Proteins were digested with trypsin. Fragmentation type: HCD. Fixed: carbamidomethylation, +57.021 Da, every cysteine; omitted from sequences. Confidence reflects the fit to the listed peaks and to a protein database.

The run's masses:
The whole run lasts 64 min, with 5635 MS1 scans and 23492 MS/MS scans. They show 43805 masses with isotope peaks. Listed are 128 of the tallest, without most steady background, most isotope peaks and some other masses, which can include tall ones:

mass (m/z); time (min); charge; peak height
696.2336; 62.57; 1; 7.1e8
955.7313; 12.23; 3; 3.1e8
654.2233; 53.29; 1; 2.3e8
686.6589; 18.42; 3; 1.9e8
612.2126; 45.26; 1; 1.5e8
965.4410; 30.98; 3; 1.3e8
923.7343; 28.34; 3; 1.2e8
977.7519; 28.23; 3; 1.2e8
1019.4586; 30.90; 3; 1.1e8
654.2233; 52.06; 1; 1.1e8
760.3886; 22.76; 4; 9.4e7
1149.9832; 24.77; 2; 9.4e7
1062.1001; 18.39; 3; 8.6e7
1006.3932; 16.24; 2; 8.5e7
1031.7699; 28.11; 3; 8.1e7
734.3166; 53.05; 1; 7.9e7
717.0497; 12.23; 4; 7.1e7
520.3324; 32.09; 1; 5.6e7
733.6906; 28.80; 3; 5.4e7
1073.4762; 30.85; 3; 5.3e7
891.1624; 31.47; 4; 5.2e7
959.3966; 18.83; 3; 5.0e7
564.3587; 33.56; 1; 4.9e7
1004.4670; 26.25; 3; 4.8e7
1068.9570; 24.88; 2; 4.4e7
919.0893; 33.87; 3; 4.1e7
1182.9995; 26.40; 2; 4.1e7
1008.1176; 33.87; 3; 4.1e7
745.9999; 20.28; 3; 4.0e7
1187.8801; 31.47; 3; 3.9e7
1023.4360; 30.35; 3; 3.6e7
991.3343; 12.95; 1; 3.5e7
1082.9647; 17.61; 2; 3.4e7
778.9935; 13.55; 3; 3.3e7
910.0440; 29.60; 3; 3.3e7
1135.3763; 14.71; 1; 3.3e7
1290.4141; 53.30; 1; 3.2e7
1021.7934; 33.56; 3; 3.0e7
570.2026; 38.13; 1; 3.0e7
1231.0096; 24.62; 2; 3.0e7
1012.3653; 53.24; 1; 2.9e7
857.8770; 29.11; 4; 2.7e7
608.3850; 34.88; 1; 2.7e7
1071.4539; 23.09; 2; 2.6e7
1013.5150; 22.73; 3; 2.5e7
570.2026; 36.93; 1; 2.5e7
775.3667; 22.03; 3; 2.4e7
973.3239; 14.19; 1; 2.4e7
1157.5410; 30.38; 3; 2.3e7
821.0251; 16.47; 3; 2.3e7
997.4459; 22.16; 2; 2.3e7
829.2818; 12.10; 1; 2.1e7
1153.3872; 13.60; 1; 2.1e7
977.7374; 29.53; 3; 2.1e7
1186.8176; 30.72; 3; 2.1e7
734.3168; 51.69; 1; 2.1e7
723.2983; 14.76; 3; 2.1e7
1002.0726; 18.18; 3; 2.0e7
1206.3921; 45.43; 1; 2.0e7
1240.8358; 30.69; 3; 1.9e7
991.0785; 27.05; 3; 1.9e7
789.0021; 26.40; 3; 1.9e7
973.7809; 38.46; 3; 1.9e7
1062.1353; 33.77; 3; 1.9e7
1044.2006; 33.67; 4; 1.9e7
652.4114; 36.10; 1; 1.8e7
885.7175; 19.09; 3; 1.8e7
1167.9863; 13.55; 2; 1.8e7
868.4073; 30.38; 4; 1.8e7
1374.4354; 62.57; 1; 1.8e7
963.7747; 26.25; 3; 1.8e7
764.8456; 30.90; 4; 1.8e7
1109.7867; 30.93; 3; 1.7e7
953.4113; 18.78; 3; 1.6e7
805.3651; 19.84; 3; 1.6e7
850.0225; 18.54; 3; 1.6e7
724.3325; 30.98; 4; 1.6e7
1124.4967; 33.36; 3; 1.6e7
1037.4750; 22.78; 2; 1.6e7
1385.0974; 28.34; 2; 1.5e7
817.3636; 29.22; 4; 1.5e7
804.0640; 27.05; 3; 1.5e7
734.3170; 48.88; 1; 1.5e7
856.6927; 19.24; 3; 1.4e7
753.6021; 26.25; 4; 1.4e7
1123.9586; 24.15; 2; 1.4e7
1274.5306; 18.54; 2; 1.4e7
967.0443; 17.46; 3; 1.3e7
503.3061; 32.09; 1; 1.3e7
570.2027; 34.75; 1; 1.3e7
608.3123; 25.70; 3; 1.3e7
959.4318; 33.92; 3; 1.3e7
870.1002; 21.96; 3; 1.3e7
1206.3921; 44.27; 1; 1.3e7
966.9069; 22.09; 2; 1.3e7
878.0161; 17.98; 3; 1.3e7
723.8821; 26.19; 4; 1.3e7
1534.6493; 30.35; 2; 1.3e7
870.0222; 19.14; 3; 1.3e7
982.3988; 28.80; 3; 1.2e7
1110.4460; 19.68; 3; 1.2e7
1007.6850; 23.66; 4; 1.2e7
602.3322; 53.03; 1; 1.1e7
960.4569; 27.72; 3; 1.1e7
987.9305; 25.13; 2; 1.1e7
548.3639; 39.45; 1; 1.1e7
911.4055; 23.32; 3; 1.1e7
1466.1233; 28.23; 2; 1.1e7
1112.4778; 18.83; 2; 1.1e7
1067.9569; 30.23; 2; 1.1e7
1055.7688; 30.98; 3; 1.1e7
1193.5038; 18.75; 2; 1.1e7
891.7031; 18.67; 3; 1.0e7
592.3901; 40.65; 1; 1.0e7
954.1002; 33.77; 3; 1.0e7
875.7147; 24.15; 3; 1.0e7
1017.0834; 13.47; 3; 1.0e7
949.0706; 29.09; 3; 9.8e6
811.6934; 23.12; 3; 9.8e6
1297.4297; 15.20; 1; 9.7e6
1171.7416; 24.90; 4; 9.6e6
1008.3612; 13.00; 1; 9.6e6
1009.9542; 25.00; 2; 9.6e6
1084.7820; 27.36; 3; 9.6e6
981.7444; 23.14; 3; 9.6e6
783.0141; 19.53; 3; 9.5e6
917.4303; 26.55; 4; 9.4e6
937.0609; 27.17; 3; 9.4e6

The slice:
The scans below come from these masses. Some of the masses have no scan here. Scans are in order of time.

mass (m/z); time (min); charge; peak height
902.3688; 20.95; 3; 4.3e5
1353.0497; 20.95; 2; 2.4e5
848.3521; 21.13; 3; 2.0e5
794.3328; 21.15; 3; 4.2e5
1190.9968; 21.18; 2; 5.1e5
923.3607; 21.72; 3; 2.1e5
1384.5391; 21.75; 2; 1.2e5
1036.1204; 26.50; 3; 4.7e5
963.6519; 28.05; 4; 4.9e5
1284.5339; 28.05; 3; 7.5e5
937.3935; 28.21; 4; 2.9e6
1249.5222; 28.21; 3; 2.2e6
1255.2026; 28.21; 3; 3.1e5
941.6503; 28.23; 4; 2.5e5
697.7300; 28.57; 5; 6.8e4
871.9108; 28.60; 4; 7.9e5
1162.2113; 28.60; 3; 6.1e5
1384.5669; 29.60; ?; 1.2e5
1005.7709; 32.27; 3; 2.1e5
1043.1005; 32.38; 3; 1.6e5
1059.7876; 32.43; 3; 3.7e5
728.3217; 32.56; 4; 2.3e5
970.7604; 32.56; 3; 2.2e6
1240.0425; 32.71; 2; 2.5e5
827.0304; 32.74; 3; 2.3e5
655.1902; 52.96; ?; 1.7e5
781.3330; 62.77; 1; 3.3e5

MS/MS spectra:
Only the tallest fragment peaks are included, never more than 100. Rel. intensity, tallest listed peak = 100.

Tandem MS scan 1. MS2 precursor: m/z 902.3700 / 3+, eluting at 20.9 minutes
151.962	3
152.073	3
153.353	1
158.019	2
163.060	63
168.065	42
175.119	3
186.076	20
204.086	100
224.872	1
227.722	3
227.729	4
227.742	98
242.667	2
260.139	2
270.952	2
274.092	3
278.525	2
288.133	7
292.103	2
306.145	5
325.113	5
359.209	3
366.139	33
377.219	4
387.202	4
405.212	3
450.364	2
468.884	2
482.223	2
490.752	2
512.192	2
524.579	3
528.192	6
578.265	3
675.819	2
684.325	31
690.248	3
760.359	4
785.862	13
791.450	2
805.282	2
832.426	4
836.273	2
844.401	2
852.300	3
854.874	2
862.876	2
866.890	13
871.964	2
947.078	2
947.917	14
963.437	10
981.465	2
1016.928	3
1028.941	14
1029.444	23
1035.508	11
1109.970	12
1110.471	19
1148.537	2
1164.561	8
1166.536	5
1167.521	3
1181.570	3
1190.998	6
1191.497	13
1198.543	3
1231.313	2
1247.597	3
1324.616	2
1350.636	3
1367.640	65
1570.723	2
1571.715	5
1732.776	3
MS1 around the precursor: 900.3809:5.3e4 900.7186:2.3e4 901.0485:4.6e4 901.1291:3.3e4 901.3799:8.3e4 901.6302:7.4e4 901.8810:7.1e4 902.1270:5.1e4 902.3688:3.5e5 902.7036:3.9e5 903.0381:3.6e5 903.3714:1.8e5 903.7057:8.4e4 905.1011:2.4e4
Peak labels: 175.12 (y1); 306.15 (b3); 405.21 (b4); 760.36 (b8); 288.13 (b3-H2O); 387.20 (b4-H2O); 377.22 (a4); 168.07 (oxonium HexNAc-2H2O); 186.08 (oxonium HexNAc-H2O); 204.09 (oxonium HexNAc); 366.14 (oxonium HexHexNAc); 528.19 (oxonium Hex2HexNAc); 578.27 (Y3+++); 684.33 (Y1++); 785.86 (Y2++); 866.89 (Y3++); 947.92 (Y4++); 1028.94 (Y5++); 1164.56 (Y0); 1367.64 (Y1); 1570.72 (Y2); 1732.78 (Y3); 1029.44 (Y5++ isotope); 1571.72 (Y2 isotope)
Candidate peptides:
* FGTVPNGSTER plus an N-glycan near 1541 Da; its composition is open | strong

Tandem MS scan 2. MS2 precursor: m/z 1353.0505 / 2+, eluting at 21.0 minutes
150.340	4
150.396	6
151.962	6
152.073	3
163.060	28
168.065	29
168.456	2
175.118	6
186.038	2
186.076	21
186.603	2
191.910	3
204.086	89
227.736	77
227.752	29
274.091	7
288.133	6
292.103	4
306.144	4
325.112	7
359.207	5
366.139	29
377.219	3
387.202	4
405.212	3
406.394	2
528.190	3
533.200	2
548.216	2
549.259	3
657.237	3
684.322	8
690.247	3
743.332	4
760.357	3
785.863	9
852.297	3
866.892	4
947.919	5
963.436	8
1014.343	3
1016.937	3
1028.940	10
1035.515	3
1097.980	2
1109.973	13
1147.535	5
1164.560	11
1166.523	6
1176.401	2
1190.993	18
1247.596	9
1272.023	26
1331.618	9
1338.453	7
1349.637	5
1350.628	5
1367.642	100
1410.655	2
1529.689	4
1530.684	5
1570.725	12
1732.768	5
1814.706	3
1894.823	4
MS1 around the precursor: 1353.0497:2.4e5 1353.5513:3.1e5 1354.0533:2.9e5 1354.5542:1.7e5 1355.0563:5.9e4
Peak labels: 175.12 (y1); 549.26 (y5); 306.14 (b3); 405.21 (b4); 760.36 (b8); 288.13 (b3-H2O); 387.20 (b4-H2O); 743.33 (b8-NH3); 377.22 (a4); 168.07 (oxonium HexNAc-2H2O); 186.08 (oxonium HexNAc-H2O); 204.09 (oxonium HexNAc); 366.14 (oxonium HexHexNAc); 528.19 (oxonium Hex2HexNAc); 684.32 (Y1++); 785.86 (Y2++); 866.89 (Y3++); 947.92 (Y4++); 1028.94 (Y5++); 1164.56 (Y0); 1367.64 (Y1); 1570.73 (Y2); 1732.77 (Y3); 1894.82 (Y4)
Candidate peptides:
* FGTVPNGSTER with an N-glycan of about 1541 Da, composition not settled | strong

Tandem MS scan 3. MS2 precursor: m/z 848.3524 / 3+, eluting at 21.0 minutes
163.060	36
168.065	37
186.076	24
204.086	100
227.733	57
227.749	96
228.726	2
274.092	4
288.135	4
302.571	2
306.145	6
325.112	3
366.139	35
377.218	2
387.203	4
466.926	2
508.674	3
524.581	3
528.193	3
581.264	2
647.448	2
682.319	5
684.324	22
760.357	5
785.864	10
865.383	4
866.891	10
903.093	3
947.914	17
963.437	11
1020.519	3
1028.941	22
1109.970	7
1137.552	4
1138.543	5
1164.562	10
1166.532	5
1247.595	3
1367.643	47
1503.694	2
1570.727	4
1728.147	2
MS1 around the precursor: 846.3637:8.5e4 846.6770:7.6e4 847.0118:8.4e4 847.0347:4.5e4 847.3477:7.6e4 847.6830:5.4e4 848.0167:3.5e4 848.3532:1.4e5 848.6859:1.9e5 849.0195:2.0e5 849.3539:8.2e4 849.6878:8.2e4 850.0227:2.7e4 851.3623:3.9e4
Peak labels: 306.15 (b3); 760.36 (b8); 288.14 (b3-H2O); 387.20 (b4-H2O); 168.07 (oxonium HexNAc-2H2O); 186.08 (oxonium HexNAc-H2O); 204.09 (oxonium HexNAc); 366.14 (oxonium HexHexNAc); 528.19 (oxonium Hex2HexNAc); 684.32 (Y1++); 785.86 (Y2++); 866.89 (Y3++); 947.91 (Y4++); 1028.94 (Y5++); 1164.56 (Y0); 1367.64 (Y1); 1570.73 (Y2)
Candidate peptides:
* FGTVPN[+1378.4757]GSTER | strong

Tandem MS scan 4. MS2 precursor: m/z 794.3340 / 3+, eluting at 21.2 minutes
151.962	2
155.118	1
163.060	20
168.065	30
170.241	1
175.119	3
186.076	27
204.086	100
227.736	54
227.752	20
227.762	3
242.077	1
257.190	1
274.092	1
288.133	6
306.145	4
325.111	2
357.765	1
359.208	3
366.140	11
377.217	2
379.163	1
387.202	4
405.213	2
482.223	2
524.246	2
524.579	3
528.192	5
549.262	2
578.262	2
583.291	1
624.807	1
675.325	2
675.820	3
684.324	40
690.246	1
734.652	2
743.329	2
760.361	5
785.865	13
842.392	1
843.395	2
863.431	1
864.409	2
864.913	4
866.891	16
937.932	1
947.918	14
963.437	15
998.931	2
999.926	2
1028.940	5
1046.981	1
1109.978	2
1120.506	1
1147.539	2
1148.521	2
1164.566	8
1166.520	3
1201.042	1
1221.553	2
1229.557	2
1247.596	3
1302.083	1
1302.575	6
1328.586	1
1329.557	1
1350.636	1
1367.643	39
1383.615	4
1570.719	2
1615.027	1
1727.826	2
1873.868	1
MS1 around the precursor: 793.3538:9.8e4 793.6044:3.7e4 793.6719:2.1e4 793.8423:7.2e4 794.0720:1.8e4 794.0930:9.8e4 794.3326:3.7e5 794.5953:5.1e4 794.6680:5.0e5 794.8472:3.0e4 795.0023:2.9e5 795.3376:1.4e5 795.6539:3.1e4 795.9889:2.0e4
Peak labels: 175.12 (y1); 549.26 (y5); 306.15 (b3); 405.21 (b4); 760.36 (b8); 842.39 (y8-NH3); 288.13 (b3-H2O); 387.20 (b4-H2O); 743.33 (b8-NH3); 843.40 (b9-H2O); 377.22 (a4); 168.07 (oxonium HexNAc-2H2O); 186.08 (oxonium HexNAc-H2O); 204.09 (oxonium HexNAc); 366.14 (oxonium HexHexNAc); 524.25 (Y2+++); 528.19 (oxonium Hex2HexNAc); 578.26 (Y3+++); 684.32 (Y1++); 785.87 (Y2++); 866.89 (Y3++); 947.92 (Y4++); 1028.94 (Y5++); 1164.57 (Y0); 1367.64 (Y1); 1570.72 (Y2); 524.58 (Y2+++ isotope)
Candidate peptides:
* FGTVPN[+1216.4229]GSTER | strong

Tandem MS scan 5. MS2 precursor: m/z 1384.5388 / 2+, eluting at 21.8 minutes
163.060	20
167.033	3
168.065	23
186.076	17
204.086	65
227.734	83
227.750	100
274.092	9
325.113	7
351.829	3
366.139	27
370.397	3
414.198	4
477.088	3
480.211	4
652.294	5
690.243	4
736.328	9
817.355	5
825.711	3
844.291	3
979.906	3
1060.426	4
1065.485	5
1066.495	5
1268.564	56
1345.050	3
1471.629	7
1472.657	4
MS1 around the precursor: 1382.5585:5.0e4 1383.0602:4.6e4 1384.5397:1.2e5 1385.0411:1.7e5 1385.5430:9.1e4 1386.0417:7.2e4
Peak labels: 480.21 (y4); 652.29 (y6); 414.20 (b4); 168.07 (oxonium HexNAc-2H2O); 186.08 (oxonium HexNAc-H2O); 204.09 (oxonium HexNAc); 366.14 (oxonium HexHexNAc); 736.33 (Y2++); 817.36 (Y3++); 1065.49 (Y0); 1268.56 (Y1); 1471.63 (Y2); 1066.50 (Y0 isotope)
Candidate peptides:
* DAN[+1702.5813]LTAMSDK | strong

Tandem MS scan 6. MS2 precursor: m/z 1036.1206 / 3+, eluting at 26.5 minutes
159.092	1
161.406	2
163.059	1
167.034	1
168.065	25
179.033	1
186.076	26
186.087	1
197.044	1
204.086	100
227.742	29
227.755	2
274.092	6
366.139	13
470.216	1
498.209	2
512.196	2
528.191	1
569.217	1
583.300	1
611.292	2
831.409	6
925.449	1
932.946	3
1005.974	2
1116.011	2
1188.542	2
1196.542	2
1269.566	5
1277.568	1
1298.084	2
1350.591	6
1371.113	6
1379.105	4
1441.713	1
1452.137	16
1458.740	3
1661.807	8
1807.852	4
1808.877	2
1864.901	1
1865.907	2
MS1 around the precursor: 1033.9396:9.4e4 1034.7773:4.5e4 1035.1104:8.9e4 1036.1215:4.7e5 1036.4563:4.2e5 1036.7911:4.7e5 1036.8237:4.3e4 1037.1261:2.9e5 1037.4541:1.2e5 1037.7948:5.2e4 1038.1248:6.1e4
Peak labels: 498.21 (b4); 611.29 (b5); 925.45 (b8); 831.41 (y8-NH3); 470.22 (a4); 583.30 (a5); 168.07 (oxonium HexNAc-2H2O); 186.08 (oxonium HexNAc-H2O); 204.09 (oxonium HexNAc); 366.14 (oxonium HexHexNAc); 512.20 (oxonium HexHexNAcFuc); 528.19 (oxonium Hex2HexNAc); 932.95 (Y2++); 1005.97 (Y2+Fuc++); 1458.74 (Y0); 1661.81 (Y1); 1807.85 (Y1+Fuc); 1864.90 (Y2); 186.09 (internal NA); 159.09 (Imm-W); 1865.91 (Y2 isotope)
Candidate peptides:
* SSWHLSNLN[+1647.6132]ATTK | strong

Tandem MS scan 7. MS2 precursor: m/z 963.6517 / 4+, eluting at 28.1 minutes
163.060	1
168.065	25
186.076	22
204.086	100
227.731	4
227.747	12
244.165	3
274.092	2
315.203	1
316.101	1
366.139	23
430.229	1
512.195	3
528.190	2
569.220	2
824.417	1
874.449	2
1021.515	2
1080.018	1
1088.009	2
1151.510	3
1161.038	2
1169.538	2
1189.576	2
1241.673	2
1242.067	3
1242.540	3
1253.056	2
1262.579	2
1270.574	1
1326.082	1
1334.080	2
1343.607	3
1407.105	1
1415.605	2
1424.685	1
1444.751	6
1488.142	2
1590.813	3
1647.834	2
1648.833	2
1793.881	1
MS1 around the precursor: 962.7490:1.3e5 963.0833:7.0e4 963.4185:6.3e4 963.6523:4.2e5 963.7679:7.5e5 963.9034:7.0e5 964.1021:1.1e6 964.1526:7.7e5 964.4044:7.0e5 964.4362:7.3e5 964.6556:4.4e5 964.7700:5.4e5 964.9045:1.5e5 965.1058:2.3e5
Peak labels: 244.17 (y2); 315.20 (y3); 430.23 (y4); 874.45 (y8); 1021.52 (y9); 1424.69 (y13); 168.07 (oxonium HexNAc-2H2O); 186.08 (oxonium HexNAc-H2O); 204.09 (oxonium HexNAc); 366.14 (oxonium HexHexNAc); 512.20 (oxonium HexHexNAcFuc); 528.19 (oxonium Hex2HexNAc); 1151.51 (Y1++); 1253.06 (Y2++); 1326.08 (Y2+Fuc++); 1334.08 (Y3++)
Candidate peptides:
* GTNESDASSTQFTTEIDAPK plus an N-glycan near 1753 Da; its composition is open | strong

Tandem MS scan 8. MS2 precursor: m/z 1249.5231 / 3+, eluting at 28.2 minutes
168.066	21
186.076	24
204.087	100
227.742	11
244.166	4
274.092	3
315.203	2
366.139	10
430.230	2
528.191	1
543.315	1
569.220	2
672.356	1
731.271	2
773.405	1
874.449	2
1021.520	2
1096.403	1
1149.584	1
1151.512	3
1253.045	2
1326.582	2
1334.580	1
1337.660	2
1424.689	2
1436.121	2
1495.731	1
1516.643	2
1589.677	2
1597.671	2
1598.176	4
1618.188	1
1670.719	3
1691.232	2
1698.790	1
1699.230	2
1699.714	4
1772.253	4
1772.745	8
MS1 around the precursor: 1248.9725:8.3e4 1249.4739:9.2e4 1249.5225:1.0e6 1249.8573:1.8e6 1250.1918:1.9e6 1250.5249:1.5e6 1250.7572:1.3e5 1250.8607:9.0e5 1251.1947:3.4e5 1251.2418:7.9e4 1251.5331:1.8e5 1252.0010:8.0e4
Peak labels: 244.17 (y2); 315.20 (y3); 430.23 (y4); 543.32 (y5); 672.36 (y6); 773.41 (y7); 874.45 (y8); 1021.52 (y9); 1149.58 (y10); 1337.66 (y12); 1424.69 (y13); 1495.73 (y14); 168.07 (oxonium HexNAc-2H2O); 186.08 (oxonium HexNAc-H2O); 204.09 (oxonium HexNAc); 366.14 (oxonium HexHexNAc); 528.19 (oxonium Hex2HexNAc); 1151.51 (Y1++); 1253.05 (Y2++)
Candidate peptides:
* GTNESDASSTQFTTEIDAPK, glycosylated (about 1648 Da of glycan, composition uncertain) | strong

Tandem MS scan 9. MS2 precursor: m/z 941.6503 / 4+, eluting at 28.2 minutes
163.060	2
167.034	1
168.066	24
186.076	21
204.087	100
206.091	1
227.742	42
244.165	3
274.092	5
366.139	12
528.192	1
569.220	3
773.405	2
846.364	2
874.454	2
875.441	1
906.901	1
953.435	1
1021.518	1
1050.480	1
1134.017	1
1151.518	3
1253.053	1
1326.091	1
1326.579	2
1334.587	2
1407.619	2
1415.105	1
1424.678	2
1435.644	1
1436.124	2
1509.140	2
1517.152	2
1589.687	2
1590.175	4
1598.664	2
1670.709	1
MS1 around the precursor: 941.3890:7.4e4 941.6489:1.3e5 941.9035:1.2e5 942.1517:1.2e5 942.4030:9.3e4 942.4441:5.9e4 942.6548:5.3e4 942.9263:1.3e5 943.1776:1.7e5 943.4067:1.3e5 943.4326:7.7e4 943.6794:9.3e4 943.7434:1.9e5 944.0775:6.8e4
Peak labels: 244.17 (y2); 773.41 (y7); 874.45 (y8); 1021.52 (y9); 1424.68 (y13); 168.07 (oxonium HexNAc-2H2O); 186.08 (oxonium HexNAc-H2O); 204.09 (oxonium HexNAc); 366.14 (oxonium HexHexNAc); 528.19 (oxonium Hex2HexNAc); 1151.52 (Y1++); 1253.05 (Y2++); 1415.11 (Y4++)
Candidate peptides:
* GTNESDASSTQFTTEIDAPK, glycosylated (about 1664 Da of glycan, composition uncertain), taking the precursor as the M+1 isotope peak | strong

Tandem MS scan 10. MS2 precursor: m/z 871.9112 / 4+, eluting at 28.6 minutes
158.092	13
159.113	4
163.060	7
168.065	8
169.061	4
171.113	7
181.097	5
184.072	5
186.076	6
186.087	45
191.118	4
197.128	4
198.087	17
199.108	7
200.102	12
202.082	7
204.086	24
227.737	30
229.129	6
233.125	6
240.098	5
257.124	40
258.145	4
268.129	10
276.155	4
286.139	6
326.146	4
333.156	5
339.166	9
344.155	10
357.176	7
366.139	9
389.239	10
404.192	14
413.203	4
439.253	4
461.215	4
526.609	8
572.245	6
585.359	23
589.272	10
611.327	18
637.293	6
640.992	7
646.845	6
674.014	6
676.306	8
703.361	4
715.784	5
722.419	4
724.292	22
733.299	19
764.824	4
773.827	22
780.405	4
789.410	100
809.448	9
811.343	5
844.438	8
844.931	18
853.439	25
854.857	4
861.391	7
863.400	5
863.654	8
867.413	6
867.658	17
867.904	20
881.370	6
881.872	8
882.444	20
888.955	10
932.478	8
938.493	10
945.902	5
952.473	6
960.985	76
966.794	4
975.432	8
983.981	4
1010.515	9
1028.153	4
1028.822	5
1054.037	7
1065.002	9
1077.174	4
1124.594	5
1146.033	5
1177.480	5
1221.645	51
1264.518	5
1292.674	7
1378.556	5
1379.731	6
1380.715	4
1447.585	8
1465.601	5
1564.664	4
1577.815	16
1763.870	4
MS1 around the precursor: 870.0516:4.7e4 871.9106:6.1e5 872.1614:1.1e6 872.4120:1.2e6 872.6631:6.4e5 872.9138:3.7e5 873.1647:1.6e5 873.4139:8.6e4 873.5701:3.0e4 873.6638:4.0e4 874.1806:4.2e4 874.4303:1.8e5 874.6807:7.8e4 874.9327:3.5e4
Peak labels: 276.16 (y2); 389.24 (y3); 585.36 (y5); 722.42 (y6); 809.45 (y7); 938.49 (y8); 1124.59 (y10); 1221.65 (y11); 611.33 (y11++); 1292.67 (y12); 646.85 (y12++); 1577.82 (y15); 789.41 (y15++); 526.61 (y15+++); 853.44 (y16++); 888.96 (y17++); 932.48 (y18++); 960.99 (y19++); 640.99 (y19+++); 1010.52 (y20++); 674.01 (y20+++); 1054.04 (y21++); 186.09 (b2); 257.12 (b3); 404.19 (b4); 461.22 (b5); 589.27 (b6); 676.31 (b7); 861.39 (b10); 975.43 (b11); 1177.48 (b13); 1264.52 (b14); 1378.56 (b15); 1465.60 (b16); 1564.66 (b17); 258.15 (y2-H2O); 780.41 (y15-H2O++); 844.44 (y16-H2O++); 844.93 (y16-NH3++); 952.47 (y19-NH3++); 169.06 (b2-NH3); 240.10 (b3-NH3); 572.25 (b6-NH3); 1447.59 (b16-H2O); 158.09 (a2); 229.13 (a3); 867.41 (parent-H2O++++); 867.66 (parent-NH3++++); 171.11 (internal PT-CO); 181.10 (internal PT-H2O); 184.07 (internal NS-H2O); 197.13 (internal PV); 199.11 (internal PT); 200.10 (internal AQ); 202.08 (internal NS); 268.13 (internal PTS-H2O); 286.14 (internal PTS); 333.16 (internal FGQ); 344.16 (internal GSAQ); 357.18 (internal PTSA); 413.20 (internal PSVE); 439.25 (internal PVLE); 637.29 (internal PSVESH); 867.90 (parent-NH3++++ isotope)
Candidate peptides:
* NAAFGQSGGANSDSNSVGSAQPTSAPSVESHPVLEK | very strong

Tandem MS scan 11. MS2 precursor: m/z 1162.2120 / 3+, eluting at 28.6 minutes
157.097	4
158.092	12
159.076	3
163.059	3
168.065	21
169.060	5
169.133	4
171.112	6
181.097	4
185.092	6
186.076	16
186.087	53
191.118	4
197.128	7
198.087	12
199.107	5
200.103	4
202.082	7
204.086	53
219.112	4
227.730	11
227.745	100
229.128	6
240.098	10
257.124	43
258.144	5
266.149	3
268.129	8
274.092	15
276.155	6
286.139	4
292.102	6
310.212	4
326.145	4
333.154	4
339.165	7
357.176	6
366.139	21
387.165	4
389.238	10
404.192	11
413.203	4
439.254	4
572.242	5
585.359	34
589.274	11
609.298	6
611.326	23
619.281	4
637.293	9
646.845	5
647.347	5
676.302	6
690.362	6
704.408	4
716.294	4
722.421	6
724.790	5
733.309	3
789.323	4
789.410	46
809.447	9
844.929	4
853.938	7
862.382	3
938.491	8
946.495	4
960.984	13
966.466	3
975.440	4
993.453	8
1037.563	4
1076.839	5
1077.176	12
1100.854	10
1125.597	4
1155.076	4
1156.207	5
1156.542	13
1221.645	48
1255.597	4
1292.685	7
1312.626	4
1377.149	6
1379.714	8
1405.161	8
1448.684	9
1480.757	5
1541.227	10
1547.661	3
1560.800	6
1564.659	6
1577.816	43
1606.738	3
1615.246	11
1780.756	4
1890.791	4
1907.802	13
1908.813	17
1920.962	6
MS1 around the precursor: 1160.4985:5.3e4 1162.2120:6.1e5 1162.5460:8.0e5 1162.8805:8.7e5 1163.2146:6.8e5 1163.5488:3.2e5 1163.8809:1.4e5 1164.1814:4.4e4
The same neutral mass as scan 10, at another charge and at about the same time. Shared peaks include scan 10's y8, y11, y11++, y12, y12++, y15, y15++ and y19++.
Peak labels: 276.16 (y2); 389.24 (y3); 585.36 (y5); 722.42 (y6); 809.45 (y7); 938.49 (y8); 1037.56 (y9); 1221.65 (y11); 611.33 (y11++); 1292.69 (y12); 646.85 (y12++); 1379.71 (y13); 690.36 (y13++); 1480.76 (y14); 1577.82 (y15); 789.41 (y15++); 1920.96 (y19); 960.98 (y19++); 1255.60 (y25++); 1312.63 (y26++); 1405.16 (y29++); 1448.68 (y30++); 1541.23 (y32++); 1076.84 (y33+++); 186.09 (b2); 257.12 (b3); 404.19 (b4); 589.27 (b6); 676.30 (b7); 1564.66 (b17); 1907.80 (b21); 258.14 (y2-H2O); 704.41 (y6-H2O); 1560.80 (y15-NH3); 844.93 (y16-NH3++); 169.06 (b2-NH3); 240.10 (b3-NH3); 387.17 (b4-NH3); 572.24 (b6-NH3); 716.29 (b8-NH3); 1890.79 (b21-NH3); 158.09 (a2); 229.13 (a3); 1156.21 (parent-H2O+++); 1156.54 (parent-NH3+++); 157.10 (internal VG); 159.08 (internal SA); 169.13 (internal PV-CO); 171.11 (internal PT-CO); 181.10 (internal PT-H2O); 185.09 (internal PS); 191.12 (internal AF-CO); 197.13 (internal PV); 199.11 (internal PT); 200.10 (internal AQ); 202.08 (internal NS); 219.11 (internal AF); 268.13 (internal PTS-H2O); 286.14 (internal PTS); 310.21 (internal PVL); 333.15 (internal FGQ); 357.18 (internal PTSA); 413.20 (internal PSVE); 439.25 (internal PVLE); 637.29 (internal PSVESH); 647.35 (y12++ isotope); 1077.18 (y33+++ isotope); 1908.81 (b21 isotope)
Candidate peptides:
* NAAFGQSGGANSDSNSVGSAQPTSAPSVESHPVLEK | very strong

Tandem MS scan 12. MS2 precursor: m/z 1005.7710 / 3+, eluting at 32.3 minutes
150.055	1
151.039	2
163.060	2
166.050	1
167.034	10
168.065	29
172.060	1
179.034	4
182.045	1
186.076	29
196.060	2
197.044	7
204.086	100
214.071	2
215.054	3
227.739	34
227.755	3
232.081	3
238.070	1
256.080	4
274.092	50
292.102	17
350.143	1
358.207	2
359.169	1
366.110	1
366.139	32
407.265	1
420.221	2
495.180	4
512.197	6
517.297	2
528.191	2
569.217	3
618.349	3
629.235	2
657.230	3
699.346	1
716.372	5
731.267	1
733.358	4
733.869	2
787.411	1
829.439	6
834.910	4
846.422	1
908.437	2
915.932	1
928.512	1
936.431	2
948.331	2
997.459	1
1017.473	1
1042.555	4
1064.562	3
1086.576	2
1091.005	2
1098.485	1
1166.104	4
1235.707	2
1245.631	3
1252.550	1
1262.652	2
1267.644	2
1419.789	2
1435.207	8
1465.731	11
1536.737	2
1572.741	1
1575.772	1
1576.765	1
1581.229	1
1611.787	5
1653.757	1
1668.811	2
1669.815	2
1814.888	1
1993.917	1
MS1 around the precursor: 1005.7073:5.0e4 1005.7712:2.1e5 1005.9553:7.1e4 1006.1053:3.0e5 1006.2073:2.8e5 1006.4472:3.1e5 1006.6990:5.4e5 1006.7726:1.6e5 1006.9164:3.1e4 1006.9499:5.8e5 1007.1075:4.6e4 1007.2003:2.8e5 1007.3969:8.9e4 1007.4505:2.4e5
Peak labels: 358.21 (y3); 716.37 (y6); 787.41 (y7); 699.35 (y6-NH3); 168.07 (oxonium HexNAc-2H2O); 186.08 (oxonium HexNAc-H2O); 204.09 (oxonium HexNAc); 366.14 (oxonium HexHexNAc); 512.20 (oxonium HexHexNAcFuc); 528.19 (oxonium Hex2HexNAc); 733.36 (Y1++); 834.91 (Y2++); 915.93 (Y3++); 1262.65 (Y0); 1465.73 (Y1); 1611.79 (Y1+Fuc); 1668.81 (Y2); 1814.89 (Y2+Fuc); 359.17 (internal PFN); 1669.82 (Y2 isotope)
Candidate peptides:
* INFTAPFNPNK plus an N-glycan near 1753 Da; its composition is open | strong

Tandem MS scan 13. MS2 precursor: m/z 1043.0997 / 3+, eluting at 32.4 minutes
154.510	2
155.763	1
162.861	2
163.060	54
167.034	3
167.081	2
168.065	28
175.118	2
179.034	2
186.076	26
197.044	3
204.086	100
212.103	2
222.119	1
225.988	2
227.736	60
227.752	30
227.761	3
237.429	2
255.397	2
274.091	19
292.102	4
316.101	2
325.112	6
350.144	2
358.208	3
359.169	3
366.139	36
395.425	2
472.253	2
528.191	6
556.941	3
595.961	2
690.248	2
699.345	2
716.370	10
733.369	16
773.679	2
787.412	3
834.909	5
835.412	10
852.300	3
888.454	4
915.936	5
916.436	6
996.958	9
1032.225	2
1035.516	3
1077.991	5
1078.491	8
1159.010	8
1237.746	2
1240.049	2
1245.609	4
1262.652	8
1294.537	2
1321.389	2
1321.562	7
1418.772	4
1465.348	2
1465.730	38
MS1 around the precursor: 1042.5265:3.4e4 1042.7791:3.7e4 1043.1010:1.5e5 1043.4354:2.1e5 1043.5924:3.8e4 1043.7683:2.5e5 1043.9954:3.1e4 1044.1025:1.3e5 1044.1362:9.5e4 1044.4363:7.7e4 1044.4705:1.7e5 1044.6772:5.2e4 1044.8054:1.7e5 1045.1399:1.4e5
Peak labels: 358.21 (y3); 472.25 (y4); 716.37 (y6); 787.41 (y7); 888.45 (y8); 1035.52 (y9); 699.35 (y6-NH3); 168.07 (oxonium HexNAc-2H2O); 186.08 (oxonium HexNAc-H2O); 204.09 (oxonium HexNAc); 366.14 (oxonium HexHexNAc); 528.19 (oxonium Hex2HexNAc); 556.94 (Y2+++); 733.37 (Y1++); 834.91 (Y2++); 915.94 (Y3++); 996.96 (Y4++); 1077.99 (Y5++); 1262.65 (Y0); 1465.73 (Y1); 212.10 (internal NP); 359.17 (internal PFN); 835.41 (Y2++ isotope); 916.44 (Y3++ isotope); 1078.49 (Y5++ isotope)
Candidate peptides:
* INFTAPFNPNK carrying about 1865 Da of N-glycan of unsettled composition | strong

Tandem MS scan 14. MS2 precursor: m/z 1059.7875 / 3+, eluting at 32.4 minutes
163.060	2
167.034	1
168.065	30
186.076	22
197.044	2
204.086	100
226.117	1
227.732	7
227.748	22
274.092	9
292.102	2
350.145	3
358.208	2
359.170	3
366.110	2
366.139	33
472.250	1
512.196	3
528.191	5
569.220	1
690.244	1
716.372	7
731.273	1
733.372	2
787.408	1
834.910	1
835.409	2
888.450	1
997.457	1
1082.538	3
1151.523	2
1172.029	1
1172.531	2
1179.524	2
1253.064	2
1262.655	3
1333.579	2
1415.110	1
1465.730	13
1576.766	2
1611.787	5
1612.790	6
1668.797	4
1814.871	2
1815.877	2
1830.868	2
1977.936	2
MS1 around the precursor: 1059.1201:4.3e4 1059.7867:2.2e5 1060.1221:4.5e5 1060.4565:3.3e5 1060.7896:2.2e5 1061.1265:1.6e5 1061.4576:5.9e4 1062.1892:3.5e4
Peak labels: 358.21 (y3); 472.25 (y4); 716.37 (y6); 787.41 (y7); 888.45 (y8); 168.07 (oxonium HexNAc-2H2O); 186.08 (oxonium HexNAc-H2O); 204.09 (oxonium HexNAc); 366.14 (oxonium HexHexNAc); 512.20 (oxonium HexHexNAcFuc); 528.19 (oxonium Hex2HexNAc); 733.37 (Y1++); 834.91 (Y2++); 1262.66 (Y0); 1465.73 (Y1); 1611.79 (Y1+Fuc); 1668.80 (Y2); 1814.87 (Y2+Fuc); 1830.87 (Y3); 359.17 (internal PFN); 835.41 (Y2++ isotope); 1612.79 (Y1+Fuc isotope); 1815.88 (Y2+Fuc isotope)
Candidate peptides:
* INFTAPFNPNK carrying about 1915 Da of N-glycan of unsettled composition | strong

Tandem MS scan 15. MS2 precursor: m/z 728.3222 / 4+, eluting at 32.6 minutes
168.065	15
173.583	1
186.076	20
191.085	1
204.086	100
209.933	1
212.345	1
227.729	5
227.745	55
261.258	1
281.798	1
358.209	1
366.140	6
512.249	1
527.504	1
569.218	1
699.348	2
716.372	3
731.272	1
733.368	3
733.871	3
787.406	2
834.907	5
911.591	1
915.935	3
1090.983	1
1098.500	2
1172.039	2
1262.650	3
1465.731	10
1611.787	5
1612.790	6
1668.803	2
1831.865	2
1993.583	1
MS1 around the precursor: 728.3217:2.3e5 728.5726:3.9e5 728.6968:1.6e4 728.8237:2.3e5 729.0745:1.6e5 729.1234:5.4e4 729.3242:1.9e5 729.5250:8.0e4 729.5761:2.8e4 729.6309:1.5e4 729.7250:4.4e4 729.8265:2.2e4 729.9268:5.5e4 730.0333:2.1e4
Peak labels: 358.21 (y3); 716.37 (y6); 787.41 (y7); 699.35 (y6-NH3); 168.07 (oxonium HexNAc-2H2O); 186.08 (oxonium HexNAc-H2O); 204.09 (oxonium HexNAc); 366.14 (oxonium HexHexNAc); 733.37 (Y1++); 834.91 (Y2++); 915.94 (Y3++); 1262.65 (Y0); 1465.73 (Y1); 1611.79 (Y1+Fuc); 1668.80 (Y2); 733.87 (Y1++ isotope); 1612.79 (Y1+Fuc isotope)
Candidate peptides:
* IN[+1647.6132]FTAPFNPNK | strong

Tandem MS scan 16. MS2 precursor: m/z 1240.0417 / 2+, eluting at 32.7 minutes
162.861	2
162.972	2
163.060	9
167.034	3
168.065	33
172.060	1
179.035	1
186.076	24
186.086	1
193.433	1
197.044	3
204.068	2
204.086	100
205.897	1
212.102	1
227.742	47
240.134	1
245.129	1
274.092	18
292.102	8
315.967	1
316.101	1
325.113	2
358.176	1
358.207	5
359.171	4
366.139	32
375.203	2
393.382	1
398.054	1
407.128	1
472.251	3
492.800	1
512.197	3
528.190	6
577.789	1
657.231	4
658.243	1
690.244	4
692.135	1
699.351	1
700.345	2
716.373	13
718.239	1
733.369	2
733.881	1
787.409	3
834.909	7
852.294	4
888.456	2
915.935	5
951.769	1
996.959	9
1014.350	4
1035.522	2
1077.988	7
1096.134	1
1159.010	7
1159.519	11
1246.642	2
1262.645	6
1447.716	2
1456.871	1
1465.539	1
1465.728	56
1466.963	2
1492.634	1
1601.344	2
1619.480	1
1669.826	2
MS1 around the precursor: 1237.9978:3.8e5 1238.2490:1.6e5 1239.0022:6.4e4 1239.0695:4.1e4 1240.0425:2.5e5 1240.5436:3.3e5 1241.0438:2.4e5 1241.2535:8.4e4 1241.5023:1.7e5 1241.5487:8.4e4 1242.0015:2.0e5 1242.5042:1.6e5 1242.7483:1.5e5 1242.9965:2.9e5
Peak labels: 358.21 (y3); 472.25 (y4); 716.37 (y6); 787.41 (y7); 888.46 (y8); 1035.52 (y9); 375.20 (b3); 699.35 (y6-NH3); 358.18 (b3-NH3); 168.07 (oxonium HexNAc-2H2O); 186.08 (oxonium HexNAc-H2O); 204.09 (oxonium HexNAc); 366.14 (oxonium HexHexNAc); 528.19 (oxonium Hex2HexNAc); 733.37 (Y1++); 834.91 (Y2++); 915.94 (Y3++); 996.96 (Y4++); 1077.99 (Y5++); 1262.65 (Y0); 1465.73 (Y1); 212.10 (internal NP); 245.13 (internal PF); 359.17 (internal PFN)
Candidate peptides:
* INFTAPFNPNK plus an N-glycan near 1216 Da; its composition is open | strong

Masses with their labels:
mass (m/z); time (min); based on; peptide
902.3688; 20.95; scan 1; FGTVPNGSTER with an N-glycan of about 1541 Da, composition not settled
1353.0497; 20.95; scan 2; FGTVPNGSTER with an N-glycan of about 1541 Da, composition not settled
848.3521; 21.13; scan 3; FGTVPN[+1378.4757]GSTER
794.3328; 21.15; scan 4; FGTVPN[+1216.4229]GSTER
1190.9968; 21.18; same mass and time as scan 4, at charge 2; FGTVPN[+1216.4229]GSTER
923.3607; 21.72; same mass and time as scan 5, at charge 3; DAN[+1702.5813]LTAMSDK
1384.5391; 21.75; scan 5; DAN[+1702.5813]LTAMSDK
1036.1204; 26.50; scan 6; SSWHLSNLN[+1647.6132]ATTK
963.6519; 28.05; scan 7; GTNESDASSTQFTTEIDAPK plus an N-glycan near 1753 Da; its composition is open
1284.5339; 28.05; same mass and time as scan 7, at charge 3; GTNESDASSTQFTTEIDAPK with an N-glycan of about 1753 Da, composition not settled
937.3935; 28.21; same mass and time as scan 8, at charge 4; GTNESDASSTQFTTEIDAPK with an N-glycan of about 1648 Da, composition not settled
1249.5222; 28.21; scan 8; GTNESDASSTQFTTEIDAPK plus an N-glycan near 1648 Da; its composition is open
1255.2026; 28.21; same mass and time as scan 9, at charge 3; GTNESDASSTQFTTEIDAPK plus an N-glycan near 1664 Da; its composition is open, taking the precursor as the M+1 isotope peak
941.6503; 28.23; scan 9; GTNESDASSTQFTTEIDAPK plus an N-glycan near 1664 Da; its composition is open, taking the precursor as the M+1 isotope peak
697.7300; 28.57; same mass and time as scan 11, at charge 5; NAAFGQSGGANSDSNSVGSAQPTSAPSVESHPVLEK
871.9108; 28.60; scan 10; NAAFGQSGGANSDSNSVGSAQPTSAPSVESHPVLEK
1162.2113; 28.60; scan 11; NAAFGQSGGANSDSNSVGSAQPTSAPSVESHPVLEK
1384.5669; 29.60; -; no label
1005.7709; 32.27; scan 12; INFTAPFNPNK plus an N-glycan near 1753 Da; its composition is open
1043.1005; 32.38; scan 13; INFTAPFNPNK carrying about 1865 Da of N-glycan of unsettled composition
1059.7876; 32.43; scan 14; INFTAPFNPNK, glycosylated (about 1915 Da of glycan, composition uncertain)
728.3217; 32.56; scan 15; IN[+1647.6132]FTAPFNPNK
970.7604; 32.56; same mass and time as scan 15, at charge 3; IN[+1647.6132]FTAPFNPNK
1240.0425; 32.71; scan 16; INFTAPFNPNK, glycosylated (about 1216 Da of glycan, composition uncertain)
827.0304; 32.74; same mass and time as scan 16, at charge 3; INFTAPFNPNK with an N-glycan of about 1216 Da, composition not settled
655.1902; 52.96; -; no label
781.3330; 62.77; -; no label